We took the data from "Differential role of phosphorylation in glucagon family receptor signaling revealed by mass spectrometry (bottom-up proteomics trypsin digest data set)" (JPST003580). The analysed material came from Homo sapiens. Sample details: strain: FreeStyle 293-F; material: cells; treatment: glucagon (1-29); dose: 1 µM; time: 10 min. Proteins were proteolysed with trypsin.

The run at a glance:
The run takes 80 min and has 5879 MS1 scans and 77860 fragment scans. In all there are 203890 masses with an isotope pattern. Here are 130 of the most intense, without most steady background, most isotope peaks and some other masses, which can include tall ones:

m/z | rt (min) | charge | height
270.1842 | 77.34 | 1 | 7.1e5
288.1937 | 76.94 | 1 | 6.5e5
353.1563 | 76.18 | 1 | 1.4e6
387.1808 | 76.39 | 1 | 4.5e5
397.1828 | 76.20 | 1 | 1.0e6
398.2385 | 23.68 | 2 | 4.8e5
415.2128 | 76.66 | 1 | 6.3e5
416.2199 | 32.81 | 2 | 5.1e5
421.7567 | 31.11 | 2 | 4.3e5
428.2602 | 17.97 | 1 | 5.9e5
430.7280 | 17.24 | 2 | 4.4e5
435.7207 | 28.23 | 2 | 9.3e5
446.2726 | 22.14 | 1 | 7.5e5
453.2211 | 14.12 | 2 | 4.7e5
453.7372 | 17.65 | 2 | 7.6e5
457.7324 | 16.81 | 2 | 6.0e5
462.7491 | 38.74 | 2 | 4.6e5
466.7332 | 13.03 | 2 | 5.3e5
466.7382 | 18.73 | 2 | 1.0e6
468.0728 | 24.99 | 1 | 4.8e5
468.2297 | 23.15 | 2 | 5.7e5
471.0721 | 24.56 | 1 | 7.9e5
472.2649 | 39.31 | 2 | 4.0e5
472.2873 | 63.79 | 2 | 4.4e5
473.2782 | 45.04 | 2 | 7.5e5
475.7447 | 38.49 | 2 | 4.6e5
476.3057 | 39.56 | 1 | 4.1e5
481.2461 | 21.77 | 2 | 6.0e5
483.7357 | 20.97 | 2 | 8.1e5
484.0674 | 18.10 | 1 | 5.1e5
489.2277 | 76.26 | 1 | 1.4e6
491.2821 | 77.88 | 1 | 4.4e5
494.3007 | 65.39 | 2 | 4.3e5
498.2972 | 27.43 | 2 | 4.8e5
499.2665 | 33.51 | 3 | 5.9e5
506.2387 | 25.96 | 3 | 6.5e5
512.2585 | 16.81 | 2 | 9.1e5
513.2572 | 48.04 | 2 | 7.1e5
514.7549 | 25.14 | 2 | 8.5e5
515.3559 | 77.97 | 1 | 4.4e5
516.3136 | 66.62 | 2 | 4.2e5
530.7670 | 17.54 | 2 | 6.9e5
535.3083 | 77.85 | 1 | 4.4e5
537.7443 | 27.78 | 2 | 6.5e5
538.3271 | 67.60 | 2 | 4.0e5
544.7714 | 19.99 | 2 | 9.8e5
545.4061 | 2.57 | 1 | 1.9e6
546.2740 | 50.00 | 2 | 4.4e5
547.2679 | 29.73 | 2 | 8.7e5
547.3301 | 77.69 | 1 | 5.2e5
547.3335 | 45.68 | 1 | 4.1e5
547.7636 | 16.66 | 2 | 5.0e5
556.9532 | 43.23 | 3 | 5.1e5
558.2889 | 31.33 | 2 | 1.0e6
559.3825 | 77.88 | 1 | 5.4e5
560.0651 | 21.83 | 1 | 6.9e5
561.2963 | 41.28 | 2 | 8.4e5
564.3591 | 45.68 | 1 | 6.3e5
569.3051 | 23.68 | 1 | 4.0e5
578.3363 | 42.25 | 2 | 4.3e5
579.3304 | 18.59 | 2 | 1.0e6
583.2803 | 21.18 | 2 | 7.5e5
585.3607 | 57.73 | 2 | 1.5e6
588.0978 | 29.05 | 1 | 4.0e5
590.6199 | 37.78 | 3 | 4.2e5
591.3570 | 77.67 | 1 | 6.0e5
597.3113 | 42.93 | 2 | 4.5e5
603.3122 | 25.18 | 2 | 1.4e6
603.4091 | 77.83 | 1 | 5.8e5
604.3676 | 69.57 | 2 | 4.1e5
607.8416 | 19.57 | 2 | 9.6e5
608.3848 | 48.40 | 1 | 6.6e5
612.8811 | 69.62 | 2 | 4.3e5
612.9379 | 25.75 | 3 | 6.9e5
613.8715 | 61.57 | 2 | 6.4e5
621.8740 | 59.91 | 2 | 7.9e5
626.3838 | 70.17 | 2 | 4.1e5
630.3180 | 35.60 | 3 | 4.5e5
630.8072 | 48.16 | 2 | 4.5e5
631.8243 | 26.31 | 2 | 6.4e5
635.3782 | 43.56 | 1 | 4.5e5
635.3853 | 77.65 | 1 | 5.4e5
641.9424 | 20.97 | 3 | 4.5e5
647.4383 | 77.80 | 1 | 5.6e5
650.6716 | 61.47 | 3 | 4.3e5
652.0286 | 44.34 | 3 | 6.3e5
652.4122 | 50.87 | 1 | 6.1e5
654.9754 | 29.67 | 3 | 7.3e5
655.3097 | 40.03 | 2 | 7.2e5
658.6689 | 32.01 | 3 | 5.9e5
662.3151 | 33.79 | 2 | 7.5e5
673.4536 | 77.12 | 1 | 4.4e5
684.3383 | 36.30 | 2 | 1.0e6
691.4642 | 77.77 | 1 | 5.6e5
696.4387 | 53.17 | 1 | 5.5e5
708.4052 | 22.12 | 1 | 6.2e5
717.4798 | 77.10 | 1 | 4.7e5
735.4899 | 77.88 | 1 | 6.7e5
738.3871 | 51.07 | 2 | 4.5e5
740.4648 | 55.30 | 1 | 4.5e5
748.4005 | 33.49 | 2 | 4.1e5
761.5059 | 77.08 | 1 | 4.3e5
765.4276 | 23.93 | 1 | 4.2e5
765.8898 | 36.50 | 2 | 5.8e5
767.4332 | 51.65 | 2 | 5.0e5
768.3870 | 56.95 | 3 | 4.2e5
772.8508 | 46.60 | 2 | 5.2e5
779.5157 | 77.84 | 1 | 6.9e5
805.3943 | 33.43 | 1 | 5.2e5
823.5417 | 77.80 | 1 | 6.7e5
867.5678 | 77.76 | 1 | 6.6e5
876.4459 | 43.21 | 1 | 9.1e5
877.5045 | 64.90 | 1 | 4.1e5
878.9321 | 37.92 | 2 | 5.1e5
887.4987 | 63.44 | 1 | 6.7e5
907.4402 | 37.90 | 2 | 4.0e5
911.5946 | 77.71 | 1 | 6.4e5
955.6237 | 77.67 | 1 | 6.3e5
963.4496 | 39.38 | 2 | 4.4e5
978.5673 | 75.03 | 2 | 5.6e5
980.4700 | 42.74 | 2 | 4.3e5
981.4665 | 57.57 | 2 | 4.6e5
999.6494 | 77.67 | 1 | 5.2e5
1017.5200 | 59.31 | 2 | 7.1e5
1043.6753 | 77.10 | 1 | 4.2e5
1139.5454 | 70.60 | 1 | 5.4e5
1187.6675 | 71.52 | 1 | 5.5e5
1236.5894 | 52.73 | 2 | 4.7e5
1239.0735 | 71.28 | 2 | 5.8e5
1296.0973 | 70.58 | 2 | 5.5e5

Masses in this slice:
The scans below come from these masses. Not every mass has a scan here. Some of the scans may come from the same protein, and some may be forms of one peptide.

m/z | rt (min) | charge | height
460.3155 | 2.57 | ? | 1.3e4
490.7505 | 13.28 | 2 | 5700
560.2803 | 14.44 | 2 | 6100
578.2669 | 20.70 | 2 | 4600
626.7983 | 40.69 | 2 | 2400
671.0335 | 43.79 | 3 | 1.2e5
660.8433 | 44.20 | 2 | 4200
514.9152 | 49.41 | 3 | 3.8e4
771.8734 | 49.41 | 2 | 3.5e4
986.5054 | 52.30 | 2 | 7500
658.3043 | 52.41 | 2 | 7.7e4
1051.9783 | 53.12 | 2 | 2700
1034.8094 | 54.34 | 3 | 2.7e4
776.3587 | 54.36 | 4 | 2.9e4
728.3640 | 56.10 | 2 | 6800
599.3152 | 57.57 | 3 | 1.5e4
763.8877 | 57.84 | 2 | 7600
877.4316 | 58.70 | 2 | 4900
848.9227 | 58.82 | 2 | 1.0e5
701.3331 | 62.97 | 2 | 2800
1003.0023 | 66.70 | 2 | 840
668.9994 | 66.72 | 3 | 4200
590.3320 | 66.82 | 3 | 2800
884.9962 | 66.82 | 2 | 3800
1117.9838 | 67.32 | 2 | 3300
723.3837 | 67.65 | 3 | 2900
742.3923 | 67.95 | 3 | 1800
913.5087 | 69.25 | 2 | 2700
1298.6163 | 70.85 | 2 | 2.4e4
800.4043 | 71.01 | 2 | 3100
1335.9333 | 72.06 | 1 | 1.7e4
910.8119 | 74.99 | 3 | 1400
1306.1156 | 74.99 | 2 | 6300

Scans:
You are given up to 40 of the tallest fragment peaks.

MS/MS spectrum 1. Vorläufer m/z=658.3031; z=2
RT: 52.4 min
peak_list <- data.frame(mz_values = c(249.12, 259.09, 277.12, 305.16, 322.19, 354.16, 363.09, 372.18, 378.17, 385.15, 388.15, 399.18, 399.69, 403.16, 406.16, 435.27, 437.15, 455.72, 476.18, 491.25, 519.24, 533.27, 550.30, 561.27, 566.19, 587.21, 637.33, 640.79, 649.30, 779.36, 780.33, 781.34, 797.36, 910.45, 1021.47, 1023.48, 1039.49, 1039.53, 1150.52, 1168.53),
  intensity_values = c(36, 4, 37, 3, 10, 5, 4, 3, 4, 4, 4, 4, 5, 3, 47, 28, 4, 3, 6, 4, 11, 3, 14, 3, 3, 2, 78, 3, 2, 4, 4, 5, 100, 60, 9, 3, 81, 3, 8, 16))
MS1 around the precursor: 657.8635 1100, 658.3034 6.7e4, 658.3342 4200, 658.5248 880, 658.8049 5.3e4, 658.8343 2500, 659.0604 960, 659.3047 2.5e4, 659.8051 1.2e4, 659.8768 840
Putative IDs:
  FEELC(cam)SDLFR (99%)
Source protein: Heat shock 70 kDa protein 1A (HSPA1A, P0DMV8) (or a close relative)
Annotated peaks:
a2	249.12
b2	277.12
y2-17	305.16
y2	322.19
int. EEL-18	354.16
int. EEL	372.18
a3	378.17
int. ELC(cam)-18	385.15
b3-18	388.15
y6^2	399.18
int. ELC(cam)	403.16
b3	406.16
y3	435.27
y7^2	455.72
int. LC(cam)SD	476.18
a4	491.25
b4	519.24
y4-17	533.27
y4	550.30
y5	637.33
prec-18^2	649.30
y6-18	779.36
y6-17	780.33
y6	797.36
y7	910.45
y8-18	1021.47
y8	1039.49
y9-18	1150.52
y9	1168.53

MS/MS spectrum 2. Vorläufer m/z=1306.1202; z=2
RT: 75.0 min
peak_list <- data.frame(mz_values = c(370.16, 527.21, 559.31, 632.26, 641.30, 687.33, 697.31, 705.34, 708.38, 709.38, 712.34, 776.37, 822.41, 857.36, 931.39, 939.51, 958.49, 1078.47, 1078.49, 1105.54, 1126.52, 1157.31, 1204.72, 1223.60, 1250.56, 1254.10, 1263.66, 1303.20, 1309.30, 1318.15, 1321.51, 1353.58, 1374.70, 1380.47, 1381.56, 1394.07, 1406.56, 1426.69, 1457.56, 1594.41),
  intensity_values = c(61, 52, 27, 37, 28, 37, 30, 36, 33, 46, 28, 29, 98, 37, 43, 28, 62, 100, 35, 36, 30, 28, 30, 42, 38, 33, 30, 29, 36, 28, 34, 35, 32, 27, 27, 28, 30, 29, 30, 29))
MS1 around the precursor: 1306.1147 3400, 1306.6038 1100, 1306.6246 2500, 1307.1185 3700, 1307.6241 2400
Putative IDs:
  TLSSSTQASLEIDSLFEGIDFYTS (90%)
Source protein: Heat shock 70 kDa protein 1A (HSPA1A, P0DMV8)
Annotated peaks:
y3	370.16
int. DFYT	527.21
y5	632.26
b7-18	687.33
b7	705.34
b8	776.37
y8	931.39
b10-18	958.49
y9	1078.47
b11	1105.54

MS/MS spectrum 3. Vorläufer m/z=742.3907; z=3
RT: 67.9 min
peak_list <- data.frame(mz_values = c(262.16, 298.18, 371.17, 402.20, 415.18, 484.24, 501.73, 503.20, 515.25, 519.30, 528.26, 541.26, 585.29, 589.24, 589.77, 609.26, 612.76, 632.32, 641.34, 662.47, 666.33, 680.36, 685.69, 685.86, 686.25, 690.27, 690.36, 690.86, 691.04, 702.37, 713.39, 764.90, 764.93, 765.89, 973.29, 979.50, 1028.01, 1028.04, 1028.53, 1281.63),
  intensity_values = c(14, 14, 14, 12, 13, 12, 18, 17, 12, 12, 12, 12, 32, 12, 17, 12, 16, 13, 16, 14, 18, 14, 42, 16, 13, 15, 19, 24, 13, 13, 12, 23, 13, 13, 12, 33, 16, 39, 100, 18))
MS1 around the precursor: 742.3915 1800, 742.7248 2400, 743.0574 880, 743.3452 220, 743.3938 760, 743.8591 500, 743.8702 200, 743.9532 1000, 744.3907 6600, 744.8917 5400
Putative IDs:
  (cam)-LPSETIFVGC(cam)EFLHHLLR (40%)
Source protein: Gem-associated protein 4 (GEMIN4, P57678), if the peptide is right
Annotated peaks:
int. PSET	415.18
b4	484.24
int. PSETI	528.26
b5	585.29
y10-18^2	632.32
b6-18	680.36
y17^3	685.69
y11^2	690.86
y16^2	979.50
y17^2	1028.04
y10	1281.63

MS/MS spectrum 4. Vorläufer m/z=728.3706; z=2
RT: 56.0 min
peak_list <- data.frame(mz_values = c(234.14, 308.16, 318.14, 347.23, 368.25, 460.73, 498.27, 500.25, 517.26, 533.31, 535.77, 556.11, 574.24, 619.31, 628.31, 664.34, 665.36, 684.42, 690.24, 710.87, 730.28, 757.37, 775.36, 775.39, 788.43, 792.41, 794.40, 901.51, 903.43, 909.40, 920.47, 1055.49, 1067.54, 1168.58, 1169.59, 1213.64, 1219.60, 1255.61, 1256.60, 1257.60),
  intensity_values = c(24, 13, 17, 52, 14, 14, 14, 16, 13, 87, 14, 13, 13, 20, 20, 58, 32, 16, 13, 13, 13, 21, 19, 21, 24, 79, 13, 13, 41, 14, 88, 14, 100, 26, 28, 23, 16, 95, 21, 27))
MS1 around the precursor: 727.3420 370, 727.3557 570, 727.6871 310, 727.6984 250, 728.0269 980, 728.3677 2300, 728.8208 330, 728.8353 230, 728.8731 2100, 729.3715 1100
Putative IDs:
  SLSTFQQMWISK (99%)
Source protein: Actin, cytoplasmic 2 (ACTG1, P63261) (or a close relative)
Annotated peaks:
y3	347.23
y7^2	460.73
y4	533.31
int. QQMW	574.24
y10-18^2	619.31
y10^2	628.31
y5	664.34
b7-17	775.36
y6	792.41
y7-17	903.43
y7	920.47
y8	1067.54
y9	1168.58
y9 iso1	1169.59
y10	1255.61

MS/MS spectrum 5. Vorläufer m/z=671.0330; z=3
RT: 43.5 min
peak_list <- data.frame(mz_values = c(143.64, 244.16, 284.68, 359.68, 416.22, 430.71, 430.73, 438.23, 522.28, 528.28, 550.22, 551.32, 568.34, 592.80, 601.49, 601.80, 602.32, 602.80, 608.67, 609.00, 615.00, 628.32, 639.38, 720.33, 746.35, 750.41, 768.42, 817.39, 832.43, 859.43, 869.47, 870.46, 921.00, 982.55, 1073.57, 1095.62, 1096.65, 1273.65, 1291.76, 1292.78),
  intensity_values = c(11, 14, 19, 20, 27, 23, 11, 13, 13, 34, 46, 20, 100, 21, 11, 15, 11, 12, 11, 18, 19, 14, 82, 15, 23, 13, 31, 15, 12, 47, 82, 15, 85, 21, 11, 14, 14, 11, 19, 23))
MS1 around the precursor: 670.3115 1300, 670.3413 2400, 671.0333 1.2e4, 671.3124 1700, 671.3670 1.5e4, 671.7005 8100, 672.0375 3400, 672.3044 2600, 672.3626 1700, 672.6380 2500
Putative IDs:
  VAPEEH(cam)PVLLTEAPLNPK (35%)
  (cam)-VAPEEHPVLLTEAPLNPK (15%)
  VAPE(cam)EHPVLLTEAPLNPK (10%)
  VAPEE(cam)HPVLLTEAPLNPK (10%)
The fragments leave the site open.
Source protein: Actin, cytoplasmic 2 (ACTG1, P63261) (or a close relative), if the peptide is right
Annotated peaks for the leading candidate:
y2	244.16
y5^2	284.68
int. PEEH(cam)	550.22
y5-17	551.32
y5	568.34
y6	639.38
b6	720.33
y7-18	750.41
y7	768.42
b7	817.39
y8	869.47
y16^2	921.00
y9	982.55
y10	1095.62
y12	1291.76

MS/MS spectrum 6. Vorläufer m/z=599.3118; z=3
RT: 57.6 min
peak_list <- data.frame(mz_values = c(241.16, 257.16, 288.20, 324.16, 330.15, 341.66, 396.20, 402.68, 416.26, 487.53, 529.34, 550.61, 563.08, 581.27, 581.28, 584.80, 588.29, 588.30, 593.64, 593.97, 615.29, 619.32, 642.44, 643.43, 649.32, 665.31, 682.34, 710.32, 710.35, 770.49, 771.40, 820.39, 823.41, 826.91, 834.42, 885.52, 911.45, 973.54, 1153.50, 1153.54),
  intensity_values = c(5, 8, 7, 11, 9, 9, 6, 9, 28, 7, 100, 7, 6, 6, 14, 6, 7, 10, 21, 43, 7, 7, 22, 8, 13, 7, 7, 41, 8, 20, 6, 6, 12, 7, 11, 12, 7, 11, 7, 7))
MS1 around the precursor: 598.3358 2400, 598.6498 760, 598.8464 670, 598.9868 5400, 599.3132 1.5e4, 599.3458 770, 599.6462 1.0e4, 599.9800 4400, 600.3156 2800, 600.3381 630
Putative IDs:
  SVHAWEISDQLLQIR as its M+1 isotope (85%)
Source protein: Transportin-3 (TNPO3, Q9Y5L0)
Annotated peaks:
y2	288.20
b3	324.16
y3	416.26
y4	529.34
b5	581.28
y5	642.44
a6	682.34
b6	710.32
y6	770.49
b7	823.41
y7	885.52
b10	1153.54

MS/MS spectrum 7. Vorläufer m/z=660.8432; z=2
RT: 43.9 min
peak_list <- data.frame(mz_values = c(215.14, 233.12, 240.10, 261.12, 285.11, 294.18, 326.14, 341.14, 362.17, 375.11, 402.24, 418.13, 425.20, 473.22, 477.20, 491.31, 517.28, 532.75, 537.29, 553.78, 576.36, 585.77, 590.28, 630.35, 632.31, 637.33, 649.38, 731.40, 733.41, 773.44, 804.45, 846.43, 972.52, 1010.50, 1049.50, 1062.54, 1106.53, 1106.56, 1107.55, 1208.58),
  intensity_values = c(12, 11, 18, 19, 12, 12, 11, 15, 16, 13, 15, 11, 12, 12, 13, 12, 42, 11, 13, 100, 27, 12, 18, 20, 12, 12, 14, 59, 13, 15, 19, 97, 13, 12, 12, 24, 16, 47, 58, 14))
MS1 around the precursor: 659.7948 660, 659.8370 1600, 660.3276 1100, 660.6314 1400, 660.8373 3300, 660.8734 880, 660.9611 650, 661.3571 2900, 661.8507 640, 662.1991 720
Putative IDs:
  TLPYDTLDQVR (99%)
Source protein: NADH-ubiquinone oxidoreductase 75 kDa subunit, mitochondrial (NDUFS1, P28331)
Annotated peaks:
b2	215.14
int. PY	261.12
b3-18	294.18
y3	402.24
int. PYDT	477.20
y4	517.28
y9^2	553.78
b5	590.28
y5	630.35
y6	731.40
y7	846.43
y9	1106.56
y9 iso1	1107.55

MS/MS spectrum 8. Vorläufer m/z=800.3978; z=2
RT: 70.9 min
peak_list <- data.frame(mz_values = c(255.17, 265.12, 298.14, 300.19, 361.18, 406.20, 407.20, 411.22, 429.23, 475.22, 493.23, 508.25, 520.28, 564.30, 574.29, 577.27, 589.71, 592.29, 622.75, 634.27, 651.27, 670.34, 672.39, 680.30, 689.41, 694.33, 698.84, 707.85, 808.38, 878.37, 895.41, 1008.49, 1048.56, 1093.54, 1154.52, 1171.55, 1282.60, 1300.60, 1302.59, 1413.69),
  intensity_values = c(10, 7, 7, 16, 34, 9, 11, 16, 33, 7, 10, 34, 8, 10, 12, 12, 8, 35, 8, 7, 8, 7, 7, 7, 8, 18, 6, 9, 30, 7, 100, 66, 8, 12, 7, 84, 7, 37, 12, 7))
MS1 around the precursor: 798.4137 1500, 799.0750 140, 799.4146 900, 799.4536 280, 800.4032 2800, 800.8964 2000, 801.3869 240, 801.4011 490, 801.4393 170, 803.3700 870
Putative IDs:
  SVLEYLSNWFGER (99%)
Source protein: Gem-associated protein 2 (GEMIN2, O14893)
Annotated peaks:
b3	300.19
y3	361.18
int. LEY	406.20
b4-18	411.22
b4	429.23
int. EYLS	493.23
y4	508.25
b5-18	574.29
y9-18^2	577.27
b5	592.29
y5	694.33
y11-17^2	698.84
y6	808.38
y7-17	878.37
y7	895.41
y8	1008.49
y9-17	1154.52
y9	1171.55
y10-18	1282.60
y10	1300.60
y11	1413.69

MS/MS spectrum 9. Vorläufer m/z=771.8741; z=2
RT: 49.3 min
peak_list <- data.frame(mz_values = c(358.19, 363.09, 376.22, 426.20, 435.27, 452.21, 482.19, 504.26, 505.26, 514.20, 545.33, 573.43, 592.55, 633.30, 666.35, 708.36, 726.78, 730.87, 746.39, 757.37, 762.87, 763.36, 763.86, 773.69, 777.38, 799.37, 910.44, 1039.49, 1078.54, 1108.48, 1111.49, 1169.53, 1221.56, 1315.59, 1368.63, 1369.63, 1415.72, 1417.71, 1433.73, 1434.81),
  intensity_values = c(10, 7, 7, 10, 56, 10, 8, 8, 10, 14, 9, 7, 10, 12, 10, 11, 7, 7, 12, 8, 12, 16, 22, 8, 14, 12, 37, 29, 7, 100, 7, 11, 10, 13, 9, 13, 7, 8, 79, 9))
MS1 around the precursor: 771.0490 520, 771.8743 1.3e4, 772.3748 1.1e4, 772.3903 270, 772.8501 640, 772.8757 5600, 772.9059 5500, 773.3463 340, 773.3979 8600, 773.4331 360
Relative to scan 1, the neutral mass is about 227.14 Da heavier. Recurring here: that scan's y3, y7 and y8. Shifted by that mass: scan 1's b2 to 504.26 (b4 here), b3 to 633.30 (b5 here), b4 to 746.39 (b6 here).
Putative IDs:
  ARFEELC(cam)SDLFR (99%)
Source protein: Heat shock 70 kDa protein 1A (HSPA1A, P0DMV8) (or a close relative)
Annotated peaks:
b3-17	358.19
y3	435.27
b4	504.26
b5	633.30
b6	746.39
prec-18^2	762.87
prec-17^2	763.36
prec-17^2 iso1	763.86
y7	910.44
y8	1039.49
b9	1108.48
b10	1221.56
y10	1315.59
b11	1368.63
b11 iso1	1369.63

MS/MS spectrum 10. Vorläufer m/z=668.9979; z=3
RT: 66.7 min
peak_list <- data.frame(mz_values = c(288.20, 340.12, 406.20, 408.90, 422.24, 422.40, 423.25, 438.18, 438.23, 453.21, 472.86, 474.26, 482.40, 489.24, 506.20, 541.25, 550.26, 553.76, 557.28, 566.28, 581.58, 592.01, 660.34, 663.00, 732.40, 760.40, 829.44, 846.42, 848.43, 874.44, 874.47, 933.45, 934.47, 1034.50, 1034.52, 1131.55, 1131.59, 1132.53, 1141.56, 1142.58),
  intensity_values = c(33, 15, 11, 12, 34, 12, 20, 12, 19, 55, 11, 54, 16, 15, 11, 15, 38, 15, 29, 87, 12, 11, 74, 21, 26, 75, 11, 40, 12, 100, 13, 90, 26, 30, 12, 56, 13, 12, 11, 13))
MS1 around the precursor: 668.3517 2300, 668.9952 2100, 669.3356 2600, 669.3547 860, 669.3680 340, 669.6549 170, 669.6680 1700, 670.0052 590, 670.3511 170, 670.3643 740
Putative IDs:
  HSDLPPLNPTSWWADLR (99%)
Source protein: Protein spinster homolog 1 (SPNS1, Q9H2V7)
Annotated peaks:
y2	288.20
b3	340.12
int. PPLN	422.24
b4	453.21
y4	474.26
b5	550.26
y9-18^2	557.28
y9^2	566.28
y5	660.34
prec-18^3	663.00
a7	732.40
b7	760.40
y6	846.42
b8	874.44
y7	933.45
y16^2	934.47
y8	1034.50
y9	1131.55
b11-18	1141.56

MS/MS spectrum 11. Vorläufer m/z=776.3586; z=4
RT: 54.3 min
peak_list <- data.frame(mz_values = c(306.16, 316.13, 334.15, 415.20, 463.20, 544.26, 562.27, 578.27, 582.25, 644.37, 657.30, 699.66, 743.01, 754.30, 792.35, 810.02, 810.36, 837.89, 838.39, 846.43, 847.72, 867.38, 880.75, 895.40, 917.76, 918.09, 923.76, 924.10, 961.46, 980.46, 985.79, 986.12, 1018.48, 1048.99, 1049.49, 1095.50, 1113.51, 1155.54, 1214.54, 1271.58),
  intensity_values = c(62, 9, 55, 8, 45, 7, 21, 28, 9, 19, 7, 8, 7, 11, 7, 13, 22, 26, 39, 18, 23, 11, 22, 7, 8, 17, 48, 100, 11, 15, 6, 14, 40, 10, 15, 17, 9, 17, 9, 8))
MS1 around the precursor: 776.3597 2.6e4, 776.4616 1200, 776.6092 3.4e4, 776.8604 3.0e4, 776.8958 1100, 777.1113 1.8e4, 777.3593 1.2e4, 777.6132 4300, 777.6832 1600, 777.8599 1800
Putative IDs:
  FWEVISDEHGIDPTGTYHGDSDLQLDR (99%)
Source protein: Tubulin beta chain (TUBB, P07437)
Annotated peaks:
a2	306.16
int. WE	316.13
b2	334.15
int. WEV	415.20
b3	463.20
b4-18	544.26
b4	562.27
y10^2	578.27
y5	644.37
int. PTGTYH	657.30
y19^3	699.66
y22^3	810.02
y15^2	837.89
y15^2 iso1	838.39
y7	846.43
y23^3	847.72
y24^3	880.75
y16^2	895.40
y25^3	923.76
y25^3 iso1	924.10
y8	961.46
y18^2	980.46
y26^3	985.79
y26^3 iso1	986.12
y9	1018.48
y19^2	1048.99
y19^2 iso1	1049.49
y20^2	1113.51
y10	1155.54
y22^2	1214.54

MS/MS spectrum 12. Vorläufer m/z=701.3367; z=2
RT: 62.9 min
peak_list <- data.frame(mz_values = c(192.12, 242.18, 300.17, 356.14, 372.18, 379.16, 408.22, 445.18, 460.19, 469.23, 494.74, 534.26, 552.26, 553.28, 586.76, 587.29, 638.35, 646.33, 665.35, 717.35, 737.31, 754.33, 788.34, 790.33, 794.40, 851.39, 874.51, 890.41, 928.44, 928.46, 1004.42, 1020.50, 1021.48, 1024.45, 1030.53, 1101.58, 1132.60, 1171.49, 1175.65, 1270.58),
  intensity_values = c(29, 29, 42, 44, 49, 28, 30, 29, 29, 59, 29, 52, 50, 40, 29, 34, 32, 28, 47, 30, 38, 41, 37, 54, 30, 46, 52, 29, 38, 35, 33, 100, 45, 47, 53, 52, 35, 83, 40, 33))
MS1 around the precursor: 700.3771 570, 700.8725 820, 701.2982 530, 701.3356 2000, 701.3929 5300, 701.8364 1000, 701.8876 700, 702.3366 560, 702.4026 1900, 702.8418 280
Putative IDs:
  AFYPEEISSM(ox)VL (99%)
Source protein: Heat shock 70 kDa protein 1A (HSPA1A, P0DMV8) (or a close relative)
Annotated peaks:
int. PEE	356.14
int. PEEI	469.23
y5-18	534.26
y5	552.26
y6	665.35
b6	737.31
y7	794.40
y9	1020.50
b9	1024.45
b10	1171.49
b11	1270.58

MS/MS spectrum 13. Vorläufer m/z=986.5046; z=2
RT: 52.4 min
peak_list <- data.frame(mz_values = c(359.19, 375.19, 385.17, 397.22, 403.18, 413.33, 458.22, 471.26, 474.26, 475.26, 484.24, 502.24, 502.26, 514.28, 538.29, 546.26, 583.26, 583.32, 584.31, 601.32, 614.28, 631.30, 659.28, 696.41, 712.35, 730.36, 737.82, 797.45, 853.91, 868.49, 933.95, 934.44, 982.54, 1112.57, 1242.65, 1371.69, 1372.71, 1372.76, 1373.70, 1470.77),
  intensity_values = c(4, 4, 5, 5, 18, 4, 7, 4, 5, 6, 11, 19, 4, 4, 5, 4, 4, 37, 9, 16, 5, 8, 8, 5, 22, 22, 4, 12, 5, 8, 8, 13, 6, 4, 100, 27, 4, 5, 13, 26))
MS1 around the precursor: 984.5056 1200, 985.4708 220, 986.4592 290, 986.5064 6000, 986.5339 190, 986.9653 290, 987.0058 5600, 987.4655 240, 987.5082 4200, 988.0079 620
Putative IDs:
  VSDTVVEPYNATLSVHQL (99%)
Source protein: Tubulin beta chain (TUBB, P07437) (or a close relative)
Annotated peaks:
b4-18	385.17
y3	397.22
b4	403.18
a5	474.26
b5-18	484.24
b5	502.24
y5	583.32
b6	601.32
y6	696.41
b7-18	712.35
b7	730.36
y7	797.45
y8	868.49
y9	982.54
y11	1242.65
y12	1371.69
y13	1470.77

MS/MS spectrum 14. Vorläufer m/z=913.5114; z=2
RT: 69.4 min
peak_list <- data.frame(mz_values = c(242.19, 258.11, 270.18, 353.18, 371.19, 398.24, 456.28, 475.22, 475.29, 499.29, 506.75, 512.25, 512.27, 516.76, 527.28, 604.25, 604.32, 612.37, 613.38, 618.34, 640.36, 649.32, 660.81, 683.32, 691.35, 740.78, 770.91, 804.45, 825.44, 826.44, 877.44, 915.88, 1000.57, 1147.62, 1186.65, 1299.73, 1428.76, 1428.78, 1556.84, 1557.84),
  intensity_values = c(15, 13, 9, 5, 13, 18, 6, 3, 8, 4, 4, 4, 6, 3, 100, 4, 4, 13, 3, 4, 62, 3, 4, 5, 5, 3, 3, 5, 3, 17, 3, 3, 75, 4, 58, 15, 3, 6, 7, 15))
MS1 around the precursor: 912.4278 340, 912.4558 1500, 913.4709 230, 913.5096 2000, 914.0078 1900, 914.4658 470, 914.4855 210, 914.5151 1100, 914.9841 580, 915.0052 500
Putative IDs:
  (cam)-VIQEIWPVLSETLNK (75%)
Source protein: Transportin-3 (TNPO3, Q9Y5L0), if the peptide is right
Annotated peaks:
a2	242.19
int. QE	258.11
b2	270.18
int. IQE	371.19
b3	398.24
y4	475.29
a4	499.29
b4	527.28
y5	604.32
a5	612.37
b5	640.36
y6	691.35
y7	804.45
b6	826.44
y9	1000.57
y10	1186.65
y11	1299.73
y12	1428.78
y13	1556.84

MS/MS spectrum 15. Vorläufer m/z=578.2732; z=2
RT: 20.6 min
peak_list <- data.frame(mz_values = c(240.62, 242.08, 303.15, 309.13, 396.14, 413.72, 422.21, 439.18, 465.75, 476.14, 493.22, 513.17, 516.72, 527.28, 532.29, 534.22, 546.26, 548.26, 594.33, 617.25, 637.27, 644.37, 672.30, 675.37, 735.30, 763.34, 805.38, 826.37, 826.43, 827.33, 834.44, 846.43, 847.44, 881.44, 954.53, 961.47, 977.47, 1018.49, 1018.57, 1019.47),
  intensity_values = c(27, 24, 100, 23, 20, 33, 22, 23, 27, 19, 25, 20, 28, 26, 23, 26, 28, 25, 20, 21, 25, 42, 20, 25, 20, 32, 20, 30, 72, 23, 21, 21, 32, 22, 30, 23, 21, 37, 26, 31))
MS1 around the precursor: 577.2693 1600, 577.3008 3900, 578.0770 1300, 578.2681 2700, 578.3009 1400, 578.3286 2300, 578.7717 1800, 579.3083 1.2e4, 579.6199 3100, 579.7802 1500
Relative to scan 11, this peptide measures about 1946.87 Da lighter. The peaks in common include that scan's y5, y7, y8 and y9.
Putative IDs:
  HGDSDLQLDR (85%)
Source protein: Tubulin beta chain (TUBB, P07437)
Annotated peaks:
y5	644.37
b7-18	735.30
y7	846.43
y8	961.47
y9	1018.49

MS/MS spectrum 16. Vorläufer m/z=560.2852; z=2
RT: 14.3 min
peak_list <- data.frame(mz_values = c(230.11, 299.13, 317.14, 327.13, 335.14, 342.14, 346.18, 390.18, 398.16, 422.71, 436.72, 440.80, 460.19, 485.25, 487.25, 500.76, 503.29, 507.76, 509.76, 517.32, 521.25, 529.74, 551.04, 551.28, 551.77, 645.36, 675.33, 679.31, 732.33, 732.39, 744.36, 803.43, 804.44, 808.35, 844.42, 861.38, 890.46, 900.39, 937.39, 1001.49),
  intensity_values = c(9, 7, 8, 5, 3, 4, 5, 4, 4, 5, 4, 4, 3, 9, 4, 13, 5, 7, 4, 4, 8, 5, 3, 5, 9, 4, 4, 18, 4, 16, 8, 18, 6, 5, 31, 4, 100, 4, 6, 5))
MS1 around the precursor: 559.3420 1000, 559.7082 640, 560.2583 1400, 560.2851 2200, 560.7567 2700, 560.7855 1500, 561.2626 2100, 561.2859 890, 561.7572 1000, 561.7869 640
Putative IDs:
  TQSASEQGLAK (99%)
Source protein: Gem-associated protein 4 (GEMIN4, P57678)
Annotated peaks:
b2	230.11
b3-18	299.13
b3	317.14
y9-18^2	436.72
y10-18^2	500.76
y10^2	509.76
prec-18^2	551.28
prec-17^2	551.77
y6	645.36
b7	732.33
y7	732.39
y8	803.43
y9	890.46
y10-17	1001.49

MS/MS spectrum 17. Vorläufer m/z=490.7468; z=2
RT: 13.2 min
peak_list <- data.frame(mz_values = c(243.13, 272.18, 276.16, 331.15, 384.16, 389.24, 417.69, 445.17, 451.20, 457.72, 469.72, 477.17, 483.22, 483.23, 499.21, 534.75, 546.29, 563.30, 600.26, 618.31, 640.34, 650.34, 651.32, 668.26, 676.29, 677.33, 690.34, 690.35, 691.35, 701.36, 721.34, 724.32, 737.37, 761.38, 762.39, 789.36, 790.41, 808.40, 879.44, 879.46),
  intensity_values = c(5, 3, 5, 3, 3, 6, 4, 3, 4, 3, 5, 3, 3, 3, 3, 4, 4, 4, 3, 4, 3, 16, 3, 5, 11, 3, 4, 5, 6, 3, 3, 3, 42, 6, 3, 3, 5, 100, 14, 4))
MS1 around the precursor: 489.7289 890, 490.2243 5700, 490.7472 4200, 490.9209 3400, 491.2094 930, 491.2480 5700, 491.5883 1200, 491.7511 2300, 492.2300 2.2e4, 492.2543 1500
Putative IDs:
  TAASSSSLEK (99%)
Source protein: Actin, cytoplasmic 2 (ACTG1, P63261) (or a close relative)
Annotated peaks:
y2	276.16
y3	389.24
y5	563.30
y6	650.34
y7	737.37
y8	808.40
y9	879.44

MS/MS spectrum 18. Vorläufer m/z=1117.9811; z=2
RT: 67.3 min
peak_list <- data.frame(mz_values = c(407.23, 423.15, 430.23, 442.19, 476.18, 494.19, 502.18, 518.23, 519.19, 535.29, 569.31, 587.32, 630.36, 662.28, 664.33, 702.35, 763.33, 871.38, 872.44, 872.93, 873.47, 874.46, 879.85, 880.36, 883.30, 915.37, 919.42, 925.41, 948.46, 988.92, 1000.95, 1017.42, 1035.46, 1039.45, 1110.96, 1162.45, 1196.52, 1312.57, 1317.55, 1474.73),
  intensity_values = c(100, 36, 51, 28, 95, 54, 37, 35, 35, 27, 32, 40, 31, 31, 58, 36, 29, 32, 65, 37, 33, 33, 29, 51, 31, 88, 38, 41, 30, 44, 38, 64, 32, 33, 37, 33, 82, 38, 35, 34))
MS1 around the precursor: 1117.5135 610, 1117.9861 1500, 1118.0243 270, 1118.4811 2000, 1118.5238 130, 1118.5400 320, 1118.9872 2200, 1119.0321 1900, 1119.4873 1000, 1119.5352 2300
Putative IDs:
  LC(cam)SLLDSEDYNTC(cam)EGAFGAL (90%)
Source protein: Transportin-1 (TNPO1, Q92973)
Annotated peaks:
y4	407.23
y6	535.29
b5-18	569.31
b5	587.32
y7	664.33
b6	702.35
y9	925.41
y10	1039.45
b10	1196.52
y12	1317.55

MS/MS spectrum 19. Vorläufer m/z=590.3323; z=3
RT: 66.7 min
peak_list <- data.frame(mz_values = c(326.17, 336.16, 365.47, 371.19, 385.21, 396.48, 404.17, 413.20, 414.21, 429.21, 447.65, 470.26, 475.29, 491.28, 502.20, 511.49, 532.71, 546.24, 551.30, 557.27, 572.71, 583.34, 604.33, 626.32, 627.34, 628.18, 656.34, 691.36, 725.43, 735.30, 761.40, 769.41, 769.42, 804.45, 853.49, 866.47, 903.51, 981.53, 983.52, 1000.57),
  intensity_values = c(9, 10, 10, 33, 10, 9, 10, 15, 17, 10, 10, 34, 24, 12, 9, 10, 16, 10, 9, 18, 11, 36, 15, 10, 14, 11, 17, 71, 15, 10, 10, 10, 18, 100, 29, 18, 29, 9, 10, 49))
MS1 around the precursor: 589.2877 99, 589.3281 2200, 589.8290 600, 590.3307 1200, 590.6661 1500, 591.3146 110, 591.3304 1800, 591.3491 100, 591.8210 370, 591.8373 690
Putative IDs:
  VIQEIWPVLSETLNK (99%)
Source protein: Transportin-3 (TNPO3, Q9Y5L0)
Annotated peaks:
int. IQE	371.19
int. EIW	429.21
b4	470.26
y4	475.29
int. QEIW	557.27
b5	583.34
y5	604.33
int. PVLSET	627.34
y6	691.36
b6	769.42
y7	804.45
b7	866.47
y8	903.51
y9-17	983.52
y9	1000.57

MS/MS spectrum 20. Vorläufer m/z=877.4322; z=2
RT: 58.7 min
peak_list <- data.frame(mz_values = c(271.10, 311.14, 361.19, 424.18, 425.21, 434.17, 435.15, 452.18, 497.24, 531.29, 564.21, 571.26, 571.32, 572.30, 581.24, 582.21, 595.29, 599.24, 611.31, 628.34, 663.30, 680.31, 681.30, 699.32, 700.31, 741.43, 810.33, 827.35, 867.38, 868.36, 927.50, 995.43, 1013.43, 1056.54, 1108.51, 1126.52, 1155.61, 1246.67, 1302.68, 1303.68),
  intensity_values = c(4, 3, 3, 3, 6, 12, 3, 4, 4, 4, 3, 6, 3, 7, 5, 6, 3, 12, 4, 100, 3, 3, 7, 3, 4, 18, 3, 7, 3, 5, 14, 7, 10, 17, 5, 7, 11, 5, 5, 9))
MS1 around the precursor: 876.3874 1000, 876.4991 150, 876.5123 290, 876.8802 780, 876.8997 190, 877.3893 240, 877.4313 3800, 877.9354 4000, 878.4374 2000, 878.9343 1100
Putative IDs: unknown

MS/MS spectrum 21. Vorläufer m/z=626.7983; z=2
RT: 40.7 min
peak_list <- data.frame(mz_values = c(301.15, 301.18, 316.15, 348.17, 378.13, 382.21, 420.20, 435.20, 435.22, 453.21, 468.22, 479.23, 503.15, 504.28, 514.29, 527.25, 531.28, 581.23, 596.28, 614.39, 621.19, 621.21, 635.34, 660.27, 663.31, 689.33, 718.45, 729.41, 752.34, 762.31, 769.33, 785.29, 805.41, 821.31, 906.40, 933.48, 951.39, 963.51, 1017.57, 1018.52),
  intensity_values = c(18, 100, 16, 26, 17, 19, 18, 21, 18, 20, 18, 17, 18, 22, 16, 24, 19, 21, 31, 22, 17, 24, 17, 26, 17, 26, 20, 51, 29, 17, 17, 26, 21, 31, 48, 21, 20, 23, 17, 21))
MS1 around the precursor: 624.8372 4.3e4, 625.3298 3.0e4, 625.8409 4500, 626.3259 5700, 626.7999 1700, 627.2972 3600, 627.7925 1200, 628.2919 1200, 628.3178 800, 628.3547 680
Putative IDs:
  EC(cam)YADLSLPGK (75%)
Source protein: Gem-associated protein 4 (GEMIN4, P57678), if the peptide is right
Annotated peaks:
y3	301.18
int. DLS	316.15
y6	614.39
b5-18	621.19
y7	729.41
b7-18	821.31
y9	963.51

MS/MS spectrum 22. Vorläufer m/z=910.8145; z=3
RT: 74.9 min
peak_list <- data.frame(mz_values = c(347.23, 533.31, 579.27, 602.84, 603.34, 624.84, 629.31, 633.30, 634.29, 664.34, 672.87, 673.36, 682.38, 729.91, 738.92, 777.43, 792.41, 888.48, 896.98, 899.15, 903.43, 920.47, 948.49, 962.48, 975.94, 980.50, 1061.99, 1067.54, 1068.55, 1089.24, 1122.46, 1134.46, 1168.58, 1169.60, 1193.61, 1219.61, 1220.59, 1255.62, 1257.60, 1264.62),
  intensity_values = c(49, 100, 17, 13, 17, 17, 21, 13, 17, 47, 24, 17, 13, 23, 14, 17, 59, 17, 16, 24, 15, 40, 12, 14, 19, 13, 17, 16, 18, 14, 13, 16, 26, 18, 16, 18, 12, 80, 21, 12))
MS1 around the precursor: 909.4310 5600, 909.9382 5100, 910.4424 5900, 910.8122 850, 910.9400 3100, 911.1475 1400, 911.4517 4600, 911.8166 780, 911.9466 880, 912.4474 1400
Against scan 4, this peptide measures about 1274.70 Da heavier. The peaks in common include that scan's y3, y4, y6, y7, y8, y9 and y10.
Putative IDs:
  KYSVWIGGSILASLSTFQQMWISK (90%)
Source protein: Actin, cytoplasmic 2 (ACTG1, P63261) (or a close relative)
Annotated peaks:
y3	347.23
y4	533.31
b11^2	602.84
b11^2 iso1	603.34
b5	664.34
b13-18^2	672.87
b13-17^2	673.36
b14-17^2	729.91
b6	777.43
y6	792.41
b17-18^2	896.98
y7-17	903.43
y7	920.47
y8	1067.54
y8 iso1	1068.55
y9	1168.58
y10	1255.62

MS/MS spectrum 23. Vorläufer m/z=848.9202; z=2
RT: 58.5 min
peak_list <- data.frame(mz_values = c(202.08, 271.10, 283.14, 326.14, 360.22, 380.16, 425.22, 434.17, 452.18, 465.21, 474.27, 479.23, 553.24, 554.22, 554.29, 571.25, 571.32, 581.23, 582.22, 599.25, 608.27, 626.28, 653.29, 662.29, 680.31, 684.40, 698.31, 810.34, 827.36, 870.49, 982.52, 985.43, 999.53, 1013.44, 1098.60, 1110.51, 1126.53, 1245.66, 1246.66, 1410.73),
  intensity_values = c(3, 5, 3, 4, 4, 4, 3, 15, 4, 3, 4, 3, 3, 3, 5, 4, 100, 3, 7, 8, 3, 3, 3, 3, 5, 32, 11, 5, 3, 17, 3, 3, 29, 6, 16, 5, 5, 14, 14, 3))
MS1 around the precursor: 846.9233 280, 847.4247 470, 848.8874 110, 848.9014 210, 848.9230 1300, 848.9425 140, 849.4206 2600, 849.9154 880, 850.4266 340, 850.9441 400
Putative IDs:
  NSSYFVEWIPNNVK (99%)
Source protein: Tubulin beta chain (TUBB, P07437) (or a close relative)
Annotated peaks:
b2	202.08
b3-18	271.10
int. PNN	326.14
y3	360.22
int. PNNV	425.22
b4-18	434.17
b4	452.18
y4	474.27
y5-17	554.29
a5	571.25
y5	571.32
b5-18	581.23
b5-17	582.22
b5	599.25
b6-18	680.31
y6	684.40
b6	698.31
b7-17	810.34
b7	827.36
y7	870.49
y8	999.53
b8	1013.44
y9	1098.60
b9	1126.53
y10	1245.66
y10 iso1	1246.66

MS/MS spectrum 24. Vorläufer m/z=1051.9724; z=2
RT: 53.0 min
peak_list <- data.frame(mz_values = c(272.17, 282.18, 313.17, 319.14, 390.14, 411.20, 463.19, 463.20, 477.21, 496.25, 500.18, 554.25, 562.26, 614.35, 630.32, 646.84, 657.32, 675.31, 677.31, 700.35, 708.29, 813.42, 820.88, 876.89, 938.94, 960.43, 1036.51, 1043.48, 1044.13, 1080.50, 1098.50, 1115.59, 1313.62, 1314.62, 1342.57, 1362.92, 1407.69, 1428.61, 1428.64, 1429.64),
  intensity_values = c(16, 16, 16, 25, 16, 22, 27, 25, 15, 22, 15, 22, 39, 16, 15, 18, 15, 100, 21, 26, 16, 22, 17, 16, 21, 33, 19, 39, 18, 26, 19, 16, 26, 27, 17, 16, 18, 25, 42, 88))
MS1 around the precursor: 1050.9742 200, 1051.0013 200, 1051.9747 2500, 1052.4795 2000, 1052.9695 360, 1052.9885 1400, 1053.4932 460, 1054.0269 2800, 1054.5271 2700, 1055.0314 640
Putative IDs:
  FWEVISDEHGIDPTGTYH (85%)
Source protein: Tubulin beta chain (TUBB, P07437) (or a close relative)
Annotated peaks:
y2	319.14
b3	463.19
y4	477.21
b4	562.26
b11^2	657.32
y6	675.31
y15^2	820.88
y9	960.43
prec-17^2	1043.48
b11	1313.62
b11 iso1	1314.62
y13	1428.61
b12	1428.64

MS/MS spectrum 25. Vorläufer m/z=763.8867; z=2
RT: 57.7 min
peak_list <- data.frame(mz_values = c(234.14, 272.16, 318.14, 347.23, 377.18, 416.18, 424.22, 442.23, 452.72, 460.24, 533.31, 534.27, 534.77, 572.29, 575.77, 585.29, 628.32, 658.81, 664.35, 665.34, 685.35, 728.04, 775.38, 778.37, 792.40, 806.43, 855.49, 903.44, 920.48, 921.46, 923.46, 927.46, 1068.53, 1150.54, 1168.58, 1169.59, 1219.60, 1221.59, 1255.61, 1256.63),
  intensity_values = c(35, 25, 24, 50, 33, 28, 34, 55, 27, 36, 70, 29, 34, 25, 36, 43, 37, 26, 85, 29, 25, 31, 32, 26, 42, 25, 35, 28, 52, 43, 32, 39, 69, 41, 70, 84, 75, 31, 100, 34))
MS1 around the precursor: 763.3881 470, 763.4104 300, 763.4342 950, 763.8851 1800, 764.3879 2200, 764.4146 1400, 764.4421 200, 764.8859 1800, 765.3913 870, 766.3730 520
Relative to scan 4, the neutral mass is about 71.03 Da heavier. The peaks in common include that scan's y3, y4, y5, y6, y7, y9, y10 and y10^2.
Putative IDs:
  ASLSTFQQMWISK (99%)
Source protein: Actin, cytoplasmic 2 (ACTG1, P63261) (or a close relative)
Annotated peaks:
y2	234.14
b3	272.16
y3	347.23
int. TFQ	377.18
b5-18	442.23
b5	460.24
y4	533.31
y8^2	534.27
y8^2 iso1	534.77
y10^2	628.32
y5	664.35
y6-17	775.38
y6	792.40
y7-17	903.44
y7	920.48
y9	1168.58
y9 iso1	1169.59
y10	1255.61

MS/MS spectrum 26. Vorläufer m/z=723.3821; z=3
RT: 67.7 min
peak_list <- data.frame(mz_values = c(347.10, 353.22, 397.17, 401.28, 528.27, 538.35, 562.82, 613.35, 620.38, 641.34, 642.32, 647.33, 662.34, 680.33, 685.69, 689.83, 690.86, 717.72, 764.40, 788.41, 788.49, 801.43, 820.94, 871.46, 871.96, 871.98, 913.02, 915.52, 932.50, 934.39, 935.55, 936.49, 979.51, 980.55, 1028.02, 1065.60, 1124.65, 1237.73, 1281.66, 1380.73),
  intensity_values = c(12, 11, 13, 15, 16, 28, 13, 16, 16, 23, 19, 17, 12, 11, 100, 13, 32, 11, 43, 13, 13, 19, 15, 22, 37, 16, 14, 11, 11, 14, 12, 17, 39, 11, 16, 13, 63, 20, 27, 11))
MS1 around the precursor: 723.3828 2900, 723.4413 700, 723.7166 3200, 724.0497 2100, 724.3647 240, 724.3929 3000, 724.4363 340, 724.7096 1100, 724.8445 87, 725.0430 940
Putative IDs:
  LPSETIFVGC(cam)EFLHHLLR (99%)
Source protein: Gem-associated protein 4 (GEMIN4, P57678)
Annotated peaks:
y3	401.28
b5	528.27
y4	538.35
y10^2	641.34
y17^3	685.69
y11^2	690.86
prec-17^3	717.72
y12^2	764.40
b7	788.41
y6	788.49
y13^2	820.94
y14^2	871.46
y14^2 iso1	871.96
y7	935.55
y16^2	979.51
y17^2	1028.02
y10	1281.66
y11	1380.73
Probably mixed in: AC(cam)DSVTSNVLPLLLEQFHK (3+, m/z 724.38): b3 347.10, y6 801.43, b9 934.39, y10 1237.73

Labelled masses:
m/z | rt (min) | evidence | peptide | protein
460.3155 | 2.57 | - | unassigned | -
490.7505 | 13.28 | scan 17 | TAASSSSLEK | ACTG1 (or a close relative)
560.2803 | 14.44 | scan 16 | TQSASEQGLAK | GEMIN4
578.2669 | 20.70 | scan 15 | HGDSDLQLDR | TUBB
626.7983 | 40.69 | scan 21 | EC(cam)YADLSLPGK (uncertain) | GEMIN4, if the peptide is right
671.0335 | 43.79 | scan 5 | VAPEEH(cam)PVLLTEAPLNPK (only a guess) | ACTG1 (or a close relative), if the peptide is right
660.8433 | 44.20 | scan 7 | TLPYDTLDQVR | NDUFS1
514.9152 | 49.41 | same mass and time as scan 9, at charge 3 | ARFEELC(cam)SDLFR | HSPA1A (or a close relative)
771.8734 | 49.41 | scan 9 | ARFEELC(cam)SDLFR | HSPA1A (or a close relative)
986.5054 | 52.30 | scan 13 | VSDTVVEPYNATLSVHQL | TUBB (or a close relative)
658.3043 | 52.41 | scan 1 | FEELC(cam)SDLFR | HSPA1A (or a close relative)
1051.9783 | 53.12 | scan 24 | FWEVISDEHGIDPTGTYH | TUBB (or a close relative)
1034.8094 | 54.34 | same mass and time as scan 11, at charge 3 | FWEVISDEHGIDPTGTYHGDSDLQLDR | TUBB
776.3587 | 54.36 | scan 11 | FWEVISDEHGIDPTGTYHGDSDLQLDR | TUBB
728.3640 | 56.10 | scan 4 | SLSTFQQMWISK | ACTG1 (or a close relative)
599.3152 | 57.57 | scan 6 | SVHAWEISDQLLQIR as its M+1 isotope | TNPO3
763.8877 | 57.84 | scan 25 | ASLSTFQQMWISK | ACTG1 (or a close relative)
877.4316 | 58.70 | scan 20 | unassigned | -
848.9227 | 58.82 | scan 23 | NSSYFVEWIPNNVK | TUBB (or a close relative)
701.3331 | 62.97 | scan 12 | AFYPEEISSM(ox)VL | HSPA1A (or a close relative)
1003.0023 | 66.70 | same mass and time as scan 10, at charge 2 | HSDLPPLNPTSWWADLR | SPNS1
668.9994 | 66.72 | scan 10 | HSDLPPLNPTSWWADLR | SPNS1
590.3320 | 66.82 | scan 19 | VIQEIWPVLSETLNK | TNPO3
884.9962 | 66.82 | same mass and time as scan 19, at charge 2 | VIQEIWPVLSETLNK | TNPO3
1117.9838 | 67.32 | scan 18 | LC(cam)SLLDSEDYNTC(cam)EGAFGAL | TNPO1
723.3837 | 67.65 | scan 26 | LPSETIFVGC(cam)EFLHHLLR | GEMIN4
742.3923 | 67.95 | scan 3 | (cam)-LPSETIFVGC(cam)EFLHHLLR (only a guess) | GEMIN4, if the peptide is right
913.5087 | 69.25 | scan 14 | (cam)-VIQEIWPVLSETLNK (uncertain) | TNPO3, if the peptide is right
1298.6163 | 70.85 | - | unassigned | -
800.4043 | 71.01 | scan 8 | SVLEYLSNWFGER | GEMIN2
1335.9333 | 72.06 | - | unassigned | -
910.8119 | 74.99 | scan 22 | KYSVWIGGSILASLSTFQQMWISK | ACTG1 (or a close relative)
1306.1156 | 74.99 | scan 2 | TLSSSTQASLEIDSLFEGIDFYTS | HSPA1A

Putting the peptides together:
- Scans 1, 2, 9 and 12: 4 peptides of Heat shock 70 kDa protein 1A (HSPA1A, P0DMV8). These scans cover residues 113-124, 273-296 and 300-311 of its 641 residues. 3 of the peptides could also come from a close relative.
- Scans 4, 17, 22 and 25: 4 peptides of Actin, cytoplasmic 2 (ACTG1, P63261). These scans cover residues 229-238 and 336-359 of its 375 residues. Each could also come from a close relative. Scan 5 may belong here too.
- Scans 6 and 19: 2 peptides of Transportin-3 (TNPO3, Q9Y5L0). These scans cover residues 40-54 and 637-651 of its 923 residues. Scan 14 may belong here too.
- Scans 11, 13, 15, 23 and 24: 5 peptides of Tubulin beta chain (TUBB, P07437). These scans cover residues 20-46, 175-192 and 337-350 of its 444 residues. 3 of the peptides could also come from a close relative.
- Scans 16 and 26: 2 peptides of Gem-associated protein 4 (GEMIN4, P57678). These scans cover residues 308-325 and 534-544 of its 1058 residues. Scans 3 and 21 may belong here too.